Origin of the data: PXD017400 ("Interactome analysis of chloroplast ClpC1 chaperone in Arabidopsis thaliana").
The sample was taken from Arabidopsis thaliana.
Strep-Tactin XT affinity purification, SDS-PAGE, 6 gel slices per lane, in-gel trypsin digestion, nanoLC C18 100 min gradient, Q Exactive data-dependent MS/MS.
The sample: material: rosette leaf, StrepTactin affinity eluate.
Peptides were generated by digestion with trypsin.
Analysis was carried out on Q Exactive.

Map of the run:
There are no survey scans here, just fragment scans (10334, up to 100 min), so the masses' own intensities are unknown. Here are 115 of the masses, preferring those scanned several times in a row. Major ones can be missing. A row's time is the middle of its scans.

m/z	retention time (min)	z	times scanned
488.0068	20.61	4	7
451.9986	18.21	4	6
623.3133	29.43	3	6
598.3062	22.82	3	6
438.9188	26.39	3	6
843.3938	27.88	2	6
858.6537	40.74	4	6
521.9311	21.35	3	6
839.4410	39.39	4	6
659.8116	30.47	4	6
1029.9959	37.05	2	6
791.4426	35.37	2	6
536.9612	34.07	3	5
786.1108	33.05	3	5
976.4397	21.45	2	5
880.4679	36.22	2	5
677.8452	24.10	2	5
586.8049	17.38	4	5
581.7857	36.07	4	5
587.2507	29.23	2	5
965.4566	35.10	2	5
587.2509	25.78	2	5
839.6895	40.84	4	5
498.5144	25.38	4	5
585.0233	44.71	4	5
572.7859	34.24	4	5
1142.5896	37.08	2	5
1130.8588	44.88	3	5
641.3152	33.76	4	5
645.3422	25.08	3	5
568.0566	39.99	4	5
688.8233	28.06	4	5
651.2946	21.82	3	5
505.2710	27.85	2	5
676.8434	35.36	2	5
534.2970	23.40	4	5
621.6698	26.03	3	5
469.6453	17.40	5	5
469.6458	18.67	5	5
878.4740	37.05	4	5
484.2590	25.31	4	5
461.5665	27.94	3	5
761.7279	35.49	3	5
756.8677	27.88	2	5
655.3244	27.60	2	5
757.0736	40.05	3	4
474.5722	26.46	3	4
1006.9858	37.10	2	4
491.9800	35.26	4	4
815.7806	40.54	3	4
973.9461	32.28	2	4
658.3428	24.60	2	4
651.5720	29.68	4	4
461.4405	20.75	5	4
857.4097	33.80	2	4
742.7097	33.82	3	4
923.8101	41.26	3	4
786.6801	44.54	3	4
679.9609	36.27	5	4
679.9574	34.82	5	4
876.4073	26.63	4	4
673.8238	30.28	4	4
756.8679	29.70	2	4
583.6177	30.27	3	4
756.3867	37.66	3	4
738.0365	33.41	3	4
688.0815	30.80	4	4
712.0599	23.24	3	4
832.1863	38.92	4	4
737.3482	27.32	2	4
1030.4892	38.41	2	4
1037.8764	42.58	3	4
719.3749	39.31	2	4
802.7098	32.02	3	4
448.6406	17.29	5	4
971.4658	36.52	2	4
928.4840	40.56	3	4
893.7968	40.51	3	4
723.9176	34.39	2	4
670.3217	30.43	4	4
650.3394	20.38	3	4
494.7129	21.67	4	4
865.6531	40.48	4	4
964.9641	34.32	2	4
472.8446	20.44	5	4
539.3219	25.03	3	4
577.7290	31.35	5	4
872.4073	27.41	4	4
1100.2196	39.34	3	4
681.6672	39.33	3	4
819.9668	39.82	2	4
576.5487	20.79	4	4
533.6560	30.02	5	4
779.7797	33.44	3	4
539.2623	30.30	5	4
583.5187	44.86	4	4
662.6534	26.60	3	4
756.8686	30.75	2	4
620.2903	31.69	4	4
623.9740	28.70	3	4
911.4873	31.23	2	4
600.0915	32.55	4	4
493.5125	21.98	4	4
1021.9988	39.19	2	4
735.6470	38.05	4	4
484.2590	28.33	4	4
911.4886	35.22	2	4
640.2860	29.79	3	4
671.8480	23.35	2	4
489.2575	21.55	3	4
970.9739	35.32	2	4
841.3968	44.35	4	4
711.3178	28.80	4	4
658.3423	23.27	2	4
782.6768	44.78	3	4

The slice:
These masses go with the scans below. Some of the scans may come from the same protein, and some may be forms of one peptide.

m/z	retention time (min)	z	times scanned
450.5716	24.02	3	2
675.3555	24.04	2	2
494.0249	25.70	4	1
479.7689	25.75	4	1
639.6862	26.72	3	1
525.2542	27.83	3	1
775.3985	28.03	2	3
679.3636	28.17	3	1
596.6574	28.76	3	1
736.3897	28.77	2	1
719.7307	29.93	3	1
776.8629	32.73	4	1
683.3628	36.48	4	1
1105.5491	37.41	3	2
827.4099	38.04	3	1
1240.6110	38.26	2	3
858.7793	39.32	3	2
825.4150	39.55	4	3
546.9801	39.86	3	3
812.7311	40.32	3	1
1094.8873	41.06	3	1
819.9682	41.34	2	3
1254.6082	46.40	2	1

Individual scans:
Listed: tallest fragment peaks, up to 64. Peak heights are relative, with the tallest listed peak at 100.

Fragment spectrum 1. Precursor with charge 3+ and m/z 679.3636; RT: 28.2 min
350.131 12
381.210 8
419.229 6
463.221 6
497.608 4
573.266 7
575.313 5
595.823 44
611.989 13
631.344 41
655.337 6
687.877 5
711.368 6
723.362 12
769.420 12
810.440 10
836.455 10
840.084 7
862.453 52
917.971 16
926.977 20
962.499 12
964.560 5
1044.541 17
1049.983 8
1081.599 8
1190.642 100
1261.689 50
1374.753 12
What each peak is:
ion	m/z
y3 +YAK	381.210
y6 +ENV	723.362
y7 +I	836.455
y8 +K	964.560
y10 +PE	1190.642
y10²⁺	595.823
y11 +A	1261.689
y11²⁺	631.344
y12 +I	1374.753
y12²⁺	687.877
y13²⁺ +Y	769.420
y15²⁺ +GE	862.453
y16-NH3²⁺	917.971
internal GEYI	463.221
internal PEKIEN	711.368
Call: LAQGEYIAPEKIENVYAK, firm

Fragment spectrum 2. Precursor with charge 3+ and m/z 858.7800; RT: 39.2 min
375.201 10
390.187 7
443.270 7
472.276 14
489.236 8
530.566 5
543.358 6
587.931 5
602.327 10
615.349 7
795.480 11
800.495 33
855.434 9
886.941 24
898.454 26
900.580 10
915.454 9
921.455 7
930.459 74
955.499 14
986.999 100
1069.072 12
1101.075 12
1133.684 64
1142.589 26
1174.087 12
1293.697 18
What each peak is:
ion	m/z
y5	543.358
y8 +SGL	800.495
y11 +PHV	1133.684
y12 +C[Carbamidomethyl]	1293.697
y17²⁺	886.941
y18²⁺ +S	930.459
y19²⁺ +I	986.999
y22²⁺ +FNI	1174.087
b3 +VQF	375.201
b5 +NI	602.327
y18-CH4SO²⁺	898.454
y18-H2O²⁺	921.455
Call: VQFNIISGTSM[Oxidation]SC[Carbamidomethyl]PHVSGLAALLR, good

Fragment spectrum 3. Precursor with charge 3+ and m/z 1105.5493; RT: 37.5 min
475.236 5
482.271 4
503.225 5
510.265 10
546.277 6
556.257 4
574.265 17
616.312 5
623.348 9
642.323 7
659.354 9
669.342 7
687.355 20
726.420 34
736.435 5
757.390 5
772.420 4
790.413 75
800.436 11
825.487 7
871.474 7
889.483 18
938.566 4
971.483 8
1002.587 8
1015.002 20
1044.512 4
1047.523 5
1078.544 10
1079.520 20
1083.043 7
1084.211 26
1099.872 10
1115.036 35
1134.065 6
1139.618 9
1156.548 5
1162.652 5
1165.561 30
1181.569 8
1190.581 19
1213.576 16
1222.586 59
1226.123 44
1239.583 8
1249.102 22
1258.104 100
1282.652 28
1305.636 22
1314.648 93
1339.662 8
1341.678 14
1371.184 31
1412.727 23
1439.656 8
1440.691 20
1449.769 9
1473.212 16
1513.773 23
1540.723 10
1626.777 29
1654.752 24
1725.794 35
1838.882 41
What each peak is:
ion	m/z
y8	790.413
y9 +V	889.483
y11 +HL	1139.618
y13 +DS	1341.678
y14 +A	1412.727
y15 +T	1513.773
y15²⁺	757.390
y19²⁺	971.483
y20²⁺ +S	1015.002
y21²⁺ +E	1079.520
y22²⁺ +A	1115.036
y23²⁺ +T	1165.561
y24²⁺ +N	1222.586
y25²⁺ +A	1258.104
y26²⁺ +L	1314.648
y27²⁺ +I	1371.184
y29²⁺ +GM[Oxidation]	1473.212
b7	574.265
b8 +I	687.355
b9 +L	800.436
b10 +A	871.474
b25²⁺	1213.576
y8-CH4SO	726.420
y9-CH4SO	825.487
y10-CH4SO	938.566
y12-CH4SO	1162.652
y15-CH4SO	1449.769
y21-CH4SO²⁺	1047.523
y22-CH4SO²⁺	1083.043
y23-H2O²⁺	1156.548
y24-CH4SO²⁺	1190.581
y25-H2O²⁺	1249.102
y26-CH4SO²⁺	1282.652
y26-H2O²⁺	1305.636
b7-CH4SO	510.265
b7-H2O	556.257
b8-CH4SO	623.348
b8-H2O	669.342
b9-CH4SO	736.435
b32-NH3²⁺	1540.723
a8	659.354
p-CH4SO³⁺	1084.211
p-NH3³⁺	1099.872
Call: LAGGAGM[Oxidation]ILANTAESGEELTADSHLVPATM[Oxidation]VGAK, good

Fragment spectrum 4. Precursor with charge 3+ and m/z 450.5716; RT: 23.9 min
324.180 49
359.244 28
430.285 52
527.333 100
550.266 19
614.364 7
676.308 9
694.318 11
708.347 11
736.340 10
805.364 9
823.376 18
What each peak is:
ion	m/z
y3 +AIR	359.244
y4 +A	430.285
y5 +P	527.333
y6 +S	614.364
b5	550.266
b6 +W	736.340
b7 +S	823.376
b7-H2O	805.364
a6	708.347
Call: SVHPEWSPAAIR, good

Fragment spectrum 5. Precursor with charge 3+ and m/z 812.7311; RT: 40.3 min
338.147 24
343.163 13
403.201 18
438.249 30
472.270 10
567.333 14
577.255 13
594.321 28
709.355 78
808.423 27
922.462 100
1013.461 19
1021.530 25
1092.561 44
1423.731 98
What each peak is:
ion	m/z
y6	594.321
y7 +D	709.355
y8 +V	808.423
y9 +N	922.462
y10 +V	1021.530
y11 +A	1092.561
y14 +PSF	1423.731
b9	1013.461
internal DLN	343.163
internal PSFA	403.201
Call: SYSVADLNYPSFAVNVDGVGAYK, good

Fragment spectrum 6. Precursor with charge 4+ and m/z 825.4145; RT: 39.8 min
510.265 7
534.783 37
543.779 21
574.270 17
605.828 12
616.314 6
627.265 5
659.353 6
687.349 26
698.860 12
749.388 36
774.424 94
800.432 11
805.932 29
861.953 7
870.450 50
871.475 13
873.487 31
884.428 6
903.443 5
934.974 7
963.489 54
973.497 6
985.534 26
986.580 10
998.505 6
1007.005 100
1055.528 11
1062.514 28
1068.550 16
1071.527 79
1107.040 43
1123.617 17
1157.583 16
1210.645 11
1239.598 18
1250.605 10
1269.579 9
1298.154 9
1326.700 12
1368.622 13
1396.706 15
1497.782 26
Against scan 3, this peptide measures about 16.00 Da lighter. Shared peaks include scan 3's b7, b8, b9 and b10. Shifted by that mass: that scan's y8 to 774.424, y9 to 873.487, y11 to 1123.617, y14 to 1396.706, y15 to 1497.782.
What each peak is:
ion	m/z
y8	774.424
y9 +V	873.487
y10 +L	986.580
y11 +H	1123.617
y12 +S	1210.645
y12²⁺	605.828
y14 +AD	1396.706
y14²⁺	698.860
y15 +T	1497.782
y15²⁺	749.388
y16²⁺ +L	805.932
y17²⁺ +E	870.450
y18²⁺ +E	934.974
y19²⁺ +G	963.489
y20²⁺ +S	1007.005
y21²⁺ +E	1071.527
y22²⁺ +A	1107.040
y33³⁺	1062.514
b7	574.270
b8 +I	687.349
b9 +L	800.432
b10 +A	871.475
b13 +NTA	1157.583
y7-H2O	659.353
y17-NH3²⁺	861.953
y20-NH3²⁺	998.505
y26-NH3²⁺	1298.154
b7-CH4SO	510.265
b12-H2O	1068.550
Call: LAGGAGM[Oxidation]ILANTAESGEELTADSHLVPATMVGAK, firm

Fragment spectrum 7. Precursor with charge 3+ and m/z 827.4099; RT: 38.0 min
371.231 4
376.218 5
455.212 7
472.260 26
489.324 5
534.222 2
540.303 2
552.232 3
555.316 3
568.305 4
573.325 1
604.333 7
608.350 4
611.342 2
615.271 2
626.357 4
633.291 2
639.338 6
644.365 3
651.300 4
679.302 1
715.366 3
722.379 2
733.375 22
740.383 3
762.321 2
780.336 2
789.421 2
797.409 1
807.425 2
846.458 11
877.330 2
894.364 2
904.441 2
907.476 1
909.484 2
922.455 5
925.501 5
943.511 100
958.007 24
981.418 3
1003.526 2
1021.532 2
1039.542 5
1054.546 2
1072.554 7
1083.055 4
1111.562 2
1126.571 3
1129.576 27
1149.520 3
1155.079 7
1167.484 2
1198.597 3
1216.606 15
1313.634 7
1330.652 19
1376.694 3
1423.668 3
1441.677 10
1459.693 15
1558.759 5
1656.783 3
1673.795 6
What each peak is:
ion	m/z
y4	376.218
y6 +DL	604.333
y7 +E	733.375
y8 +I	846.458
y9 +P	943.511
y9²⁺	472.260
y10 +E	1072.554
y11 +G	1129.576
y12 +S	1216.606
y13 +N	1330.652
y14 +E	1459.693
y15 +V	1558.759
y16 +D	1673.795
b4	371.231
b6 +TT	573.325
b7 +A	644.365
b8 +Y	807.425
b9 +D	922.455
b10 +V	1021.532
y7-H2O	715.366
y9-H2O	925.501
y10-H2O	1054.546
y11-H2O	1111.562
y12-H2O	1198.597
y13-NH3	1313.634
y14-H2O	1441.677
b6-H2O	555.316
b7-H2O	626.357
b8-H2O	789.421
b9-H2O	904.441
internal PIED	455.212
internal PIEDLA	639.338
Call: SALVTTAYDVENSGEPIEDLATGK, firm

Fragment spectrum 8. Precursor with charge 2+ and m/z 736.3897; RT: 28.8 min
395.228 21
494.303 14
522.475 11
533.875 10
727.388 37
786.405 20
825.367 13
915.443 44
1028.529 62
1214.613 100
What each peak is:
ion	m/z
y3 +TFK	395.228
y4 +V	494.303
y6 +YE	786.405
y7 +E	915.443
y8 +L	1028.529
y10 +SV	1214.613
p-H2O²⁺	727.388
Call: EKSVLEYEVTFK, firm

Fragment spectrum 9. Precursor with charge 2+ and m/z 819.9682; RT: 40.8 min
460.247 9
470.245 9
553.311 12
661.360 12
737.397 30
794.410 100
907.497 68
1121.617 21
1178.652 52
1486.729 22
What each peak is:
ion	m/z
y5	553.311
y7 +PS	737.397
y8 +G	794.410
y9 +I	907.497
y11 +TL	1121.617
y12 +G	1178.652
Call: ISFLGTLIGPSPPSPR, good

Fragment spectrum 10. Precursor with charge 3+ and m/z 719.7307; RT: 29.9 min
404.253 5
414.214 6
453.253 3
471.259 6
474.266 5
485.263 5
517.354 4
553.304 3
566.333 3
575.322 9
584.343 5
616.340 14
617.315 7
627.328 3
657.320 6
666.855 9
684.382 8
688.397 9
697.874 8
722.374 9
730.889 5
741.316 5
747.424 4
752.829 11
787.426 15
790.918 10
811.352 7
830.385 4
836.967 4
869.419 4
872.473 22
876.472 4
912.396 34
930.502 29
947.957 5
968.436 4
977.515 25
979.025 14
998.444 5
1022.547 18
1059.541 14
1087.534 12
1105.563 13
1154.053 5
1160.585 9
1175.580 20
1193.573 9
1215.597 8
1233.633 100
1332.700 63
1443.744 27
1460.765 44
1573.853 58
What each peak is:
ion	m/z
y3 +KEK	404.253
y6 +TEL	747.424
y7 +E	876.472
y8 +T	977.515
y9 +Q	1105.563
y11 +GA	1233.633
y11²⁺	617.315
y12 +V	1332.700
y12²⁺	666.855
y13 +Q	1460.765
y13²⁺	730.889
y14 +I	1573.853
y14²⁺	787.426
y15²⁺ +V	836.967
y16²⁺ +A	872.473
y19²⁺ +GGV	979.025
y20²⁺ +S	1022.547
b6	485.263
b7 +V	584.343
y13-NH3	1443.744
y13-NH3²⁺	722.374
b7-H2O	566.333
Call: LSGGVAVIQVGAQTETELKEK, firm

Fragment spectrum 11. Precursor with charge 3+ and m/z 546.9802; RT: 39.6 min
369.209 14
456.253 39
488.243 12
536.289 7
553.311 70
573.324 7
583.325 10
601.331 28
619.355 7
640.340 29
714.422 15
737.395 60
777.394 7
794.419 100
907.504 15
Same neutral mass as scan 9, in a different charge state. The peaks in common include scan 9's y5, y7, y8 and y9.
What each peak is:
ion	m/z
y4	456.253
y5 +P	553.311
y6 +S	640.340
y7 +P	737.395
y8 +G	794.419
y9 +I	907.504
b6	619.355
y5-NH3	536.289
y8-NH3	777.394
b6-H2O	601.331
b7-H2O	714.422
Call: ISFLGTLIGPSPPSPR, good

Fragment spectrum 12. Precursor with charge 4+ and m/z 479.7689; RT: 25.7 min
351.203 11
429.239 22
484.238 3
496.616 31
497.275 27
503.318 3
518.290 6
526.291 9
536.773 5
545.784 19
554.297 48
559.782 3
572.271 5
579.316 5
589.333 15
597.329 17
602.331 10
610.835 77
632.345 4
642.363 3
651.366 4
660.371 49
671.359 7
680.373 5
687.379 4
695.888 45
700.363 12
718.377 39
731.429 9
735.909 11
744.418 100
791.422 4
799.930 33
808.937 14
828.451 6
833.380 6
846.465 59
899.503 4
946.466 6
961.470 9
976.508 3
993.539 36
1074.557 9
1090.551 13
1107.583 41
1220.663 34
What each peak is:
ion	m/z
y4	518.290
y5 +A	589.333
y6 +E	718.377
y7 +K	846.465
y8 +F	993.539
y8²⁺	497.275
y9 +N	1107.583
y9²⁺	554.297
y10 +L	1220.663
y10²⁺	610.835
y11²⁺ +V	660.371
y12²⁺ +A	695.888
y13²⁺ +P	744.418
y13³⁺	496.616
y14²⁺ +E	808.937
b4	429.239
b5 +P	526.291
b6 +A	597.329
y6-H2O	700.363
y7-H2O	828.451
y8-NH3	976.508
y9-NH3	1090.551
y9-NH3²⁺	545.784
y10-NH3²⁺	602.331
y11-H2O²⁺	651.366
y12-NH3²⁺	687.379
y13-NH3²⁺	735.909
y14-H2O²⁺	799.930
b6-H2O	579.316
internal PAVLNF	642.363
Call: ISVEPAVLNFKEANEKK, firm

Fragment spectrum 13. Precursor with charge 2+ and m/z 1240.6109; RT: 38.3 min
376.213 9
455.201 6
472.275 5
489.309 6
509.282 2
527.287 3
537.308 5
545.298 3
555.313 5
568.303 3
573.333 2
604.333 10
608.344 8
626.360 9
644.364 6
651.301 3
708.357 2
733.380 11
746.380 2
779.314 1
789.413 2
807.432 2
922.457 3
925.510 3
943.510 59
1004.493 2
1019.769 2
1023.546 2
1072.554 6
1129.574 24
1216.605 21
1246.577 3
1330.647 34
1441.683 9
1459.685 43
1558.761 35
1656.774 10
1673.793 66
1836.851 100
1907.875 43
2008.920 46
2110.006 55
Same neutral mass as scan 7, at another charge and at about the same time. The peaks in common include scan 7's y9, y10, y11, y12, y13, y14, y15 and y16.
What each peak is:
ion	m/z
y4	376.213
y5 +L	489.309
y6 +D	604.333
y7 +E	733.380
y9 +PI	943.510
y10 +E	1072.554
y11 +G	1129.574
y12 +S	1216.605
y13 +N	1330.647
y14 +E	1459.685
y15 +V	1558.761
y16 +D	1673.793
y17 +Y	1836.851
y18 +A	1907.875
y19 +T	2008.920
y20 +T	2110.006
b5	472.275
b6 +T	573.333
b7 +A	644.364
b8 +Y	807.432
b9 +D	922.457
y9-H2O	925.510
y14-H2O	1441.683
y16-NH3	1656.774
b6-H2O	555.313
b7-H2O	626.360
b8-H2O	789.413
b12-H2O	1246.577
Call: SALVTTAYDVENSGEPIEDLATGK, firm

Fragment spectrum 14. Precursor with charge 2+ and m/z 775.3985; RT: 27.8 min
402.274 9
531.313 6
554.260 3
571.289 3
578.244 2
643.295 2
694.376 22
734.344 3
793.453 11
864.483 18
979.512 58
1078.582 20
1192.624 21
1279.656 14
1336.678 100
What each peak is:
ion	m/z
y4	402.274
y5 +E	531.313
y6 +Y	694.376
y7 +V	793.453
y8 +A	864.483
y9 +D	979.512
y10 +V	1078.582
y11 +N	1192.624
y12 +S	1279.656
y13 +G	1336.678
b6	571.289
b6-NH3	554.260
Call: NVGSNVDAVYEVGVK, firm

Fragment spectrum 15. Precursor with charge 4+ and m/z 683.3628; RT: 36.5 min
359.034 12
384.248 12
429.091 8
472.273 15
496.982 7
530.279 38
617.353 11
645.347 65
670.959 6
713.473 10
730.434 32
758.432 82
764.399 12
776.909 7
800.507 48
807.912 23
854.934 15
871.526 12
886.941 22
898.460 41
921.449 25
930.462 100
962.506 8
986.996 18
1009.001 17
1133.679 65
Relative to scan 2, the neutral mass is about 156.10 Da heavier. The peaks in common include scan 2's y8, y11, y17²⁺, y18²⁺ and y19²⁺. Moved by the same mass: that scan's b5 to 758.432 (b6 here).
What each peak is:
ion	m/z
y7	713.473
y8 +S	800.507
y11 +PHV	1133.679
y14²⁺ +M[Oxidation]SC[Carbamidomethyl]	764.399
y15²⁺ +S	807.912
y17²⁺ +GT	886.941
y18²⁺ +S	930.462
y19²⁺ +I	986.996
b5	645.347
b6 +I	758.432
b7 +I	871.526
y18-CH4SO²⁺	898.460
y18-H2O²⁺	921.449
a5	617.353
a6	730.434
Call: RVQFNIISGTSM[Oxidation]SC[Carbamidomethyl]PHVSGLAALLR, good

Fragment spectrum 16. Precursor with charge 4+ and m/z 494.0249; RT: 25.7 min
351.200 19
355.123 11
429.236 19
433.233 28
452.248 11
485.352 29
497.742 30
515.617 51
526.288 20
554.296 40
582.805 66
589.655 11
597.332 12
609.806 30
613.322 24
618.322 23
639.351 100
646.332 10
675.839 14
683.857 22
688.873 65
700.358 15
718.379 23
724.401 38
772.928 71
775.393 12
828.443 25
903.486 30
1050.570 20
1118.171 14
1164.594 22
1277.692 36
Relative to scan 12, the neutral mass is about 57.02 Da heavier. Shared peaks include scan 12's b4, b5, b6 and y6. Moved by the same mass, divided by the ion's charge: that scan's y7 to 903.486, y8 to 1050.570, y9 to 1164.594, y9²⁺ to 582.805, y10 to 1277.692.
What each peak is:
ion	m/z
y6	718.379
y7 +K[Carbamidomethyl]	903.486
y7²⁺	452.248
y8 +F	1050.570
y9 +N	1164.594
y9²⁺	582.805
y10 +L	1277.692
y10²⁺	639.351
y11²⁺ +V	688.873
y12²⁺ +A	724.401
y13²⁺ +P	772.928
y13³⁺	515.617
b4	429.236
b5 +P	526.288
b6 +A	597.332
y6-H2O	700.358
y14-H2O²⁺	828.443
Call: ISVEPAVLNFK[Carbamidomethyl]EANEKK, tentative; else ISVEPAVLNFKEANEK[Carbamidomethyl]K, speculative
These differ only in where the modification sits.

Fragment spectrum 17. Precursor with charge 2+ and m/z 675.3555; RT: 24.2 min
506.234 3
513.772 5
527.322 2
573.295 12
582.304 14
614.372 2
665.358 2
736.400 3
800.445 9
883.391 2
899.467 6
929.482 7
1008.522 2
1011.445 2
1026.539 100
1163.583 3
What each peak is:
ion	m/z
y5	527.322
y6 +S	614.372
y7 +W	800.445
y8 +E	929.482
y9 +P	1026.539
y9²⁺	513.772
y10 +H	1163.583
y10²⁺	582.304
y9-H2O	1008.522
y10-H2O²⁺	573.295
Call: SVHPEWSPAAIR, firm

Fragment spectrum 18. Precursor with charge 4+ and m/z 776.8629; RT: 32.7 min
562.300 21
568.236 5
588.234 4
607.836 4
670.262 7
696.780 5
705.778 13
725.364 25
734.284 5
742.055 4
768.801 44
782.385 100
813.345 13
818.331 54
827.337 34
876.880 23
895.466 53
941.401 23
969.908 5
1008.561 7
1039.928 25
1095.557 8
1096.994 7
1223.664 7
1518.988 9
What each peak is:
ion	m/z
y6	562.300
y7 +Y	725.364
y8 +G	782.385
y9 +L	895.466
y10 +L	1008.561
b13²⁺	670.262
b14²⁺ +A	705.778
b15²⁺ +G	734.284
b17²⁺ +SV	827.337
b18²⁺ +V	876.880
b19²⁺ +E	941.401
b20²⁺ +G	969.908
b14-H2O²⁺	696.780
b16-H2O²⁺	768.801
b17-H2O²⁺	818.331
b22-H2O²⁺	1039.928
Call: DDDGH[Carbamidomethyl]GTHTSSTAAGSVVEGASLLGYASGTAR, speculative; else DDDGHGTH[Carbamidomethyl]TSSTAAGSVVEGASLLGYASGTAR, speculative; else DD[Carbamidomethyl]DGHGTHTSSTAAGSVVEGASLLGYASGTAR, speculative; else DDD[Carbamidomethyl]GHGTHTSSTAAGSVVEGASLLGYASGTAR, speculative
These differ only in where the modification sits.

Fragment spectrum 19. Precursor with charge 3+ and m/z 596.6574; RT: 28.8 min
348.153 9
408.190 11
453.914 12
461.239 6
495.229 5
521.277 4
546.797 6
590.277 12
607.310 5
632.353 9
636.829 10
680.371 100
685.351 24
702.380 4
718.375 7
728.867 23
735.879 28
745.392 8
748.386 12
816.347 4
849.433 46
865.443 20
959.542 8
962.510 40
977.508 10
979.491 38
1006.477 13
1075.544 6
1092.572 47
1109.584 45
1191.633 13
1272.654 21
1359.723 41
Against scan 12, this peptide measures about 128.10 Da lighter. Shifted by that mass: scan 12's y5 to 461.239 (y4 here), y6 to 590.277 (y5 here), y7 to 718.375 (y6 here), y8 to 865.443 (y7 here), y9 to 979.491 (y8 here).
What each peak is:
ion	m/z
y4	461.239
y5 +E	590.277
y6 +K	718.375
y7 +F	865.443
y8 +N	979.491
y9 +L	1092.572
y9²⁺	546.797
y10 +V	1191.633
y12 +PA	1359.723
y12²⁺	680.371
y9-NH3	1075.544
y13-H2O²⁺	735.879
b14-NH3²⁺	748.386
Call: ISVEPAVLNFKEANEK, firm

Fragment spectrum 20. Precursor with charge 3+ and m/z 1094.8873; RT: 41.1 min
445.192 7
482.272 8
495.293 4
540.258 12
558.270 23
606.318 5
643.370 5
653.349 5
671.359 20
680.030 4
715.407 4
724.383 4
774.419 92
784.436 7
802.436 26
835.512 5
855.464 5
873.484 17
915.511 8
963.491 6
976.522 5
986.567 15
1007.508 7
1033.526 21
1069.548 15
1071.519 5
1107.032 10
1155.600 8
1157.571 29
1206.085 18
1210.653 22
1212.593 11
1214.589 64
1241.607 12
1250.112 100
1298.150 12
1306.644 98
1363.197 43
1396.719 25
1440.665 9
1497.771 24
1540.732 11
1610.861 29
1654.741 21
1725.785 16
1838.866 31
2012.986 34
Relative to scan 6, this peptide measures about 15.99 Da lighter. The peaks in common include scan 6's y9, y10, y12, y14, y15, y19²⁺, y21²⁺ and y22²⁺. Moved by the same mass: scan 6's b7 to 558.270, b8 to 671.359, b9 to 784.436.
What each peak is:
ion	m/z
y6	606.318
y8 +PA	774.419
y9 +V	873.484
y10 +L	986.567
y12 +SH	1210.653
y14 +AD	1396.719
y15 +T	1497.771
y16 +L	1610.861
y19²⁺ +GEE	963.491
y20 +S	2012.986
y21²⁺ +E	1071.519
y22²⁺ +A	1107.032
y23²⁺ +T	1157.571
y24²⁺ +N	1214.589
y25²⁺ +A	1250.112
y26²⁺ +L	1306.644
y27²⁺ +I	1363.197
b7	558.270
b8 +I	671.359
b9 +L	784.436
b10 +A	855.464
y24-NH3²⁺	1206.085
y25-NH3²⁺	1241.607
y26-NH3²⁺	1298.150
y32-H2O²⁺	1540.732
b7-H2O	540.258
b8-H2O	653.349
Call: LAGGAGMILANTAESGEELTADSHLVPATMVGAK, firm

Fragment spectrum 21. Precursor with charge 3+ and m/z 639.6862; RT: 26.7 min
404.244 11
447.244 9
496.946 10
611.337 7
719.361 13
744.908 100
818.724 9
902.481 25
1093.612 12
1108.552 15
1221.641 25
Compared with scan 12, the neutral mass is about 0.99 Da heavier. Shifted by that mass, divided by the ion's charge: that scan's y6 to 719.361, y9 to 1108.552, y10 to 1221.641, y10²⁺ to 611.337, y13²⁺ to 744.908.
What each peak is:
ion	m/z
y3 +EKK	404.244
y6 +EAN[Deamidated]	719.361
y9 +NFK	1108.552
y10 +L	1221.641
y10²⁺	611.337
y13²⁺ +PAV	744.908
y16²⁺ +SVE	902.481
Call: ISVEPAVLNFKEAN[Deamidated]EKK, fair; else ISVEPAVLN[Deamidated]FKEANEKK, speculative
These differ only in where the modification sits.

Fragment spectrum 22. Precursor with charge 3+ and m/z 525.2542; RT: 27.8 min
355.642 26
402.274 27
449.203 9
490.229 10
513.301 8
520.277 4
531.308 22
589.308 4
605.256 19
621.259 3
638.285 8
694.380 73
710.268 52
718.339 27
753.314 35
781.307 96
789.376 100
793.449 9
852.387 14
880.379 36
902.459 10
What each peak is:
ion	m/z
y4	402.274
y5 +E	531.308
y6 +Y	694.380
y7 +V	793.449
b7	710.268
b8 +A	781.307
b9 +V	880.379
y5-H2O	513.301
a8	753.314
a9	852.387
internal YEVG	449.203
Call: NVGSNVDAVYEVGVK and an aluminium ion in place of three protons (+23.958 Da), position not fixed by the fragments, tentative

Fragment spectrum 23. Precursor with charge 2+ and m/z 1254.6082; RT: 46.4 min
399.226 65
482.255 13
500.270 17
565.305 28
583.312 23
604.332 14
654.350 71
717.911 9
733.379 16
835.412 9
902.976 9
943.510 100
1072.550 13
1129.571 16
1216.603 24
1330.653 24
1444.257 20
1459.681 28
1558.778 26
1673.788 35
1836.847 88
Against scan 7, the neutral mass is about 27.99 Da heavier. Shared peaks include scan 7's y9, y10, y11, y12, y13, y14, y15 and y16. Shifted by that mass: that scan's b4 to 399.226, b8 to 835.412.
What each peak is:
ion	m/z
y6	604.332
y7 +E	733.379
y9 +PI	943.510
y10 +E	1072.550
y11 +G	1129.571
y12 +S	1216.603
y13 +N	1330.653
y14 +E	1459.681
y15 +V	1558.778
y16 +D	1673.788
y17 +Y	1836.847
b4	399.226
b5 +T	500.270
b8 +TAY	835.412
b5-H2O	482.255
b6-H2O	583.312
b7-H2O	654.350
Call: [Formyl]-SALVTTAYDVENSGEPIEDLATGK, fair; else S[Formyl]ALVTTAYDVENSGEPIEDLATGK, speculative
These differ only in where the modification sits.

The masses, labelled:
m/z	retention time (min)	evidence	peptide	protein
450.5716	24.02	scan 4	SVHPEWSPAAIR	SBT1.7
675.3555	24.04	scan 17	SVHPEWSPAAIR	SBT1.7
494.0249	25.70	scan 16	ISVEPAVLNFK[Carbamidomethyl]EANEKK (uncertain)	SBT1.7, if the peptide is right
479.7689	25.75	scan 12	ISVEPAVLNFKEANEKK	SBT1.7
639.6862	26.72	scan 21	ISVEPAVLNFKEAN[Deamidated]EKK (site uncertain)	SBT1.7
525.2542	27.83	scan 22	NVGSNVDAVYEVGVK and an aluminium ion in place of three protons (+23.958 Da), position not fixed by the fragments (only a guess)	SBT1.4, if the peptide is right
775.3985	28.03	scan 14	NVGSNVDAVYEVGVK	SBT1.4
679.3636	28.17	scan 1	LAQGEYIAPEKIENVYAK	LACS6
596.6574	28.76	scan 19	ISVEPAVLNFKEANEK	SBT1.7
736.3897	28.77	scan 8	EKSVLEYEVTFK	SBT1.4
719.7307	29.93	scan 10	LSGGVAVIQVGAQTETELKEK	CPN60B1 (or a close relative)
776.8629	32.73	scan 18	DDDGH[Carbamidomethyl]GTHTSSTAAGSVVEGASLLGYASGTAR (only a guess)	SBT1.7, if the peptide is right
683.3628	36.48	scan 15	RVQFNIISGTSM[Oxidation]SC[Carbamidomethyl]PHVSGLAALLR	SBT1.4
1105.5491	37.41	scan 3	LAGGAGM[Oxidation]ILANTAESGEELTADSHLVPATM[Oxidation]VGAK	SBT1.4
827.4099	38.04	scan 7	SALVTTAYDVENSGEPIEDLATGK	SBT1.4
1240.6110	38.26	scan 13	SALVTTAYDVENSGEPIEDLATGK	SBT1.4
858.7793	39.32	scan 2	VQFNIISGTSM[Oxidation]SC[Carbamidomethyl]PHVSGLAALLR	SBT1.4
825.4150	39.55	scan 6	LAGGAGM[Oxidation]ILANTAESGEELTADSHLVPATMVGAK	SBT1.4
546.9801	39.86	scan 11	ISFLGTLIGPSPPSPR	SBT1.4
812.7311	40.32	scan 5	SYSVADLNYPSFAVNVDGVGAYK	SBT1.7
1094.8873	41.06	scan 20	LAGGAGMILANTAESGEELTADSHLVPATMVGAK	SBT1.4
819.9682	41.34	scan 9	ISFLGTLIGPSPPSPR	SBT1.4
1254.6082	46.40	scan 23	[Formyl]-SALVTTAYDVENSGEPIEDLATGK (site uncertain)	SBT1.4

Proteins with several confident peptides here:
- Scans 2, 3, 6, 7, 8, 9, 11, 13, 14, 15, 20 and 23: 7 peptides of Subtilisin-like protease SBT1.4 (SBT1.4, Q9LVJ1). These scans cover residues 422-455, 474-489, 536-560, 573-596, 689-703 and 722-733 of its 777 residues. Scan 22 may belong here too.
- Scans 4, 5, 12, 17, 19 and 21: 4 peptides of Subtilisin-like protease SBT1.7 (SBT1.7, O65351). These scans cover residues 557-568, 652-674 and 701-717 of its 757 residues. Scans 16 and 18 may belong here too.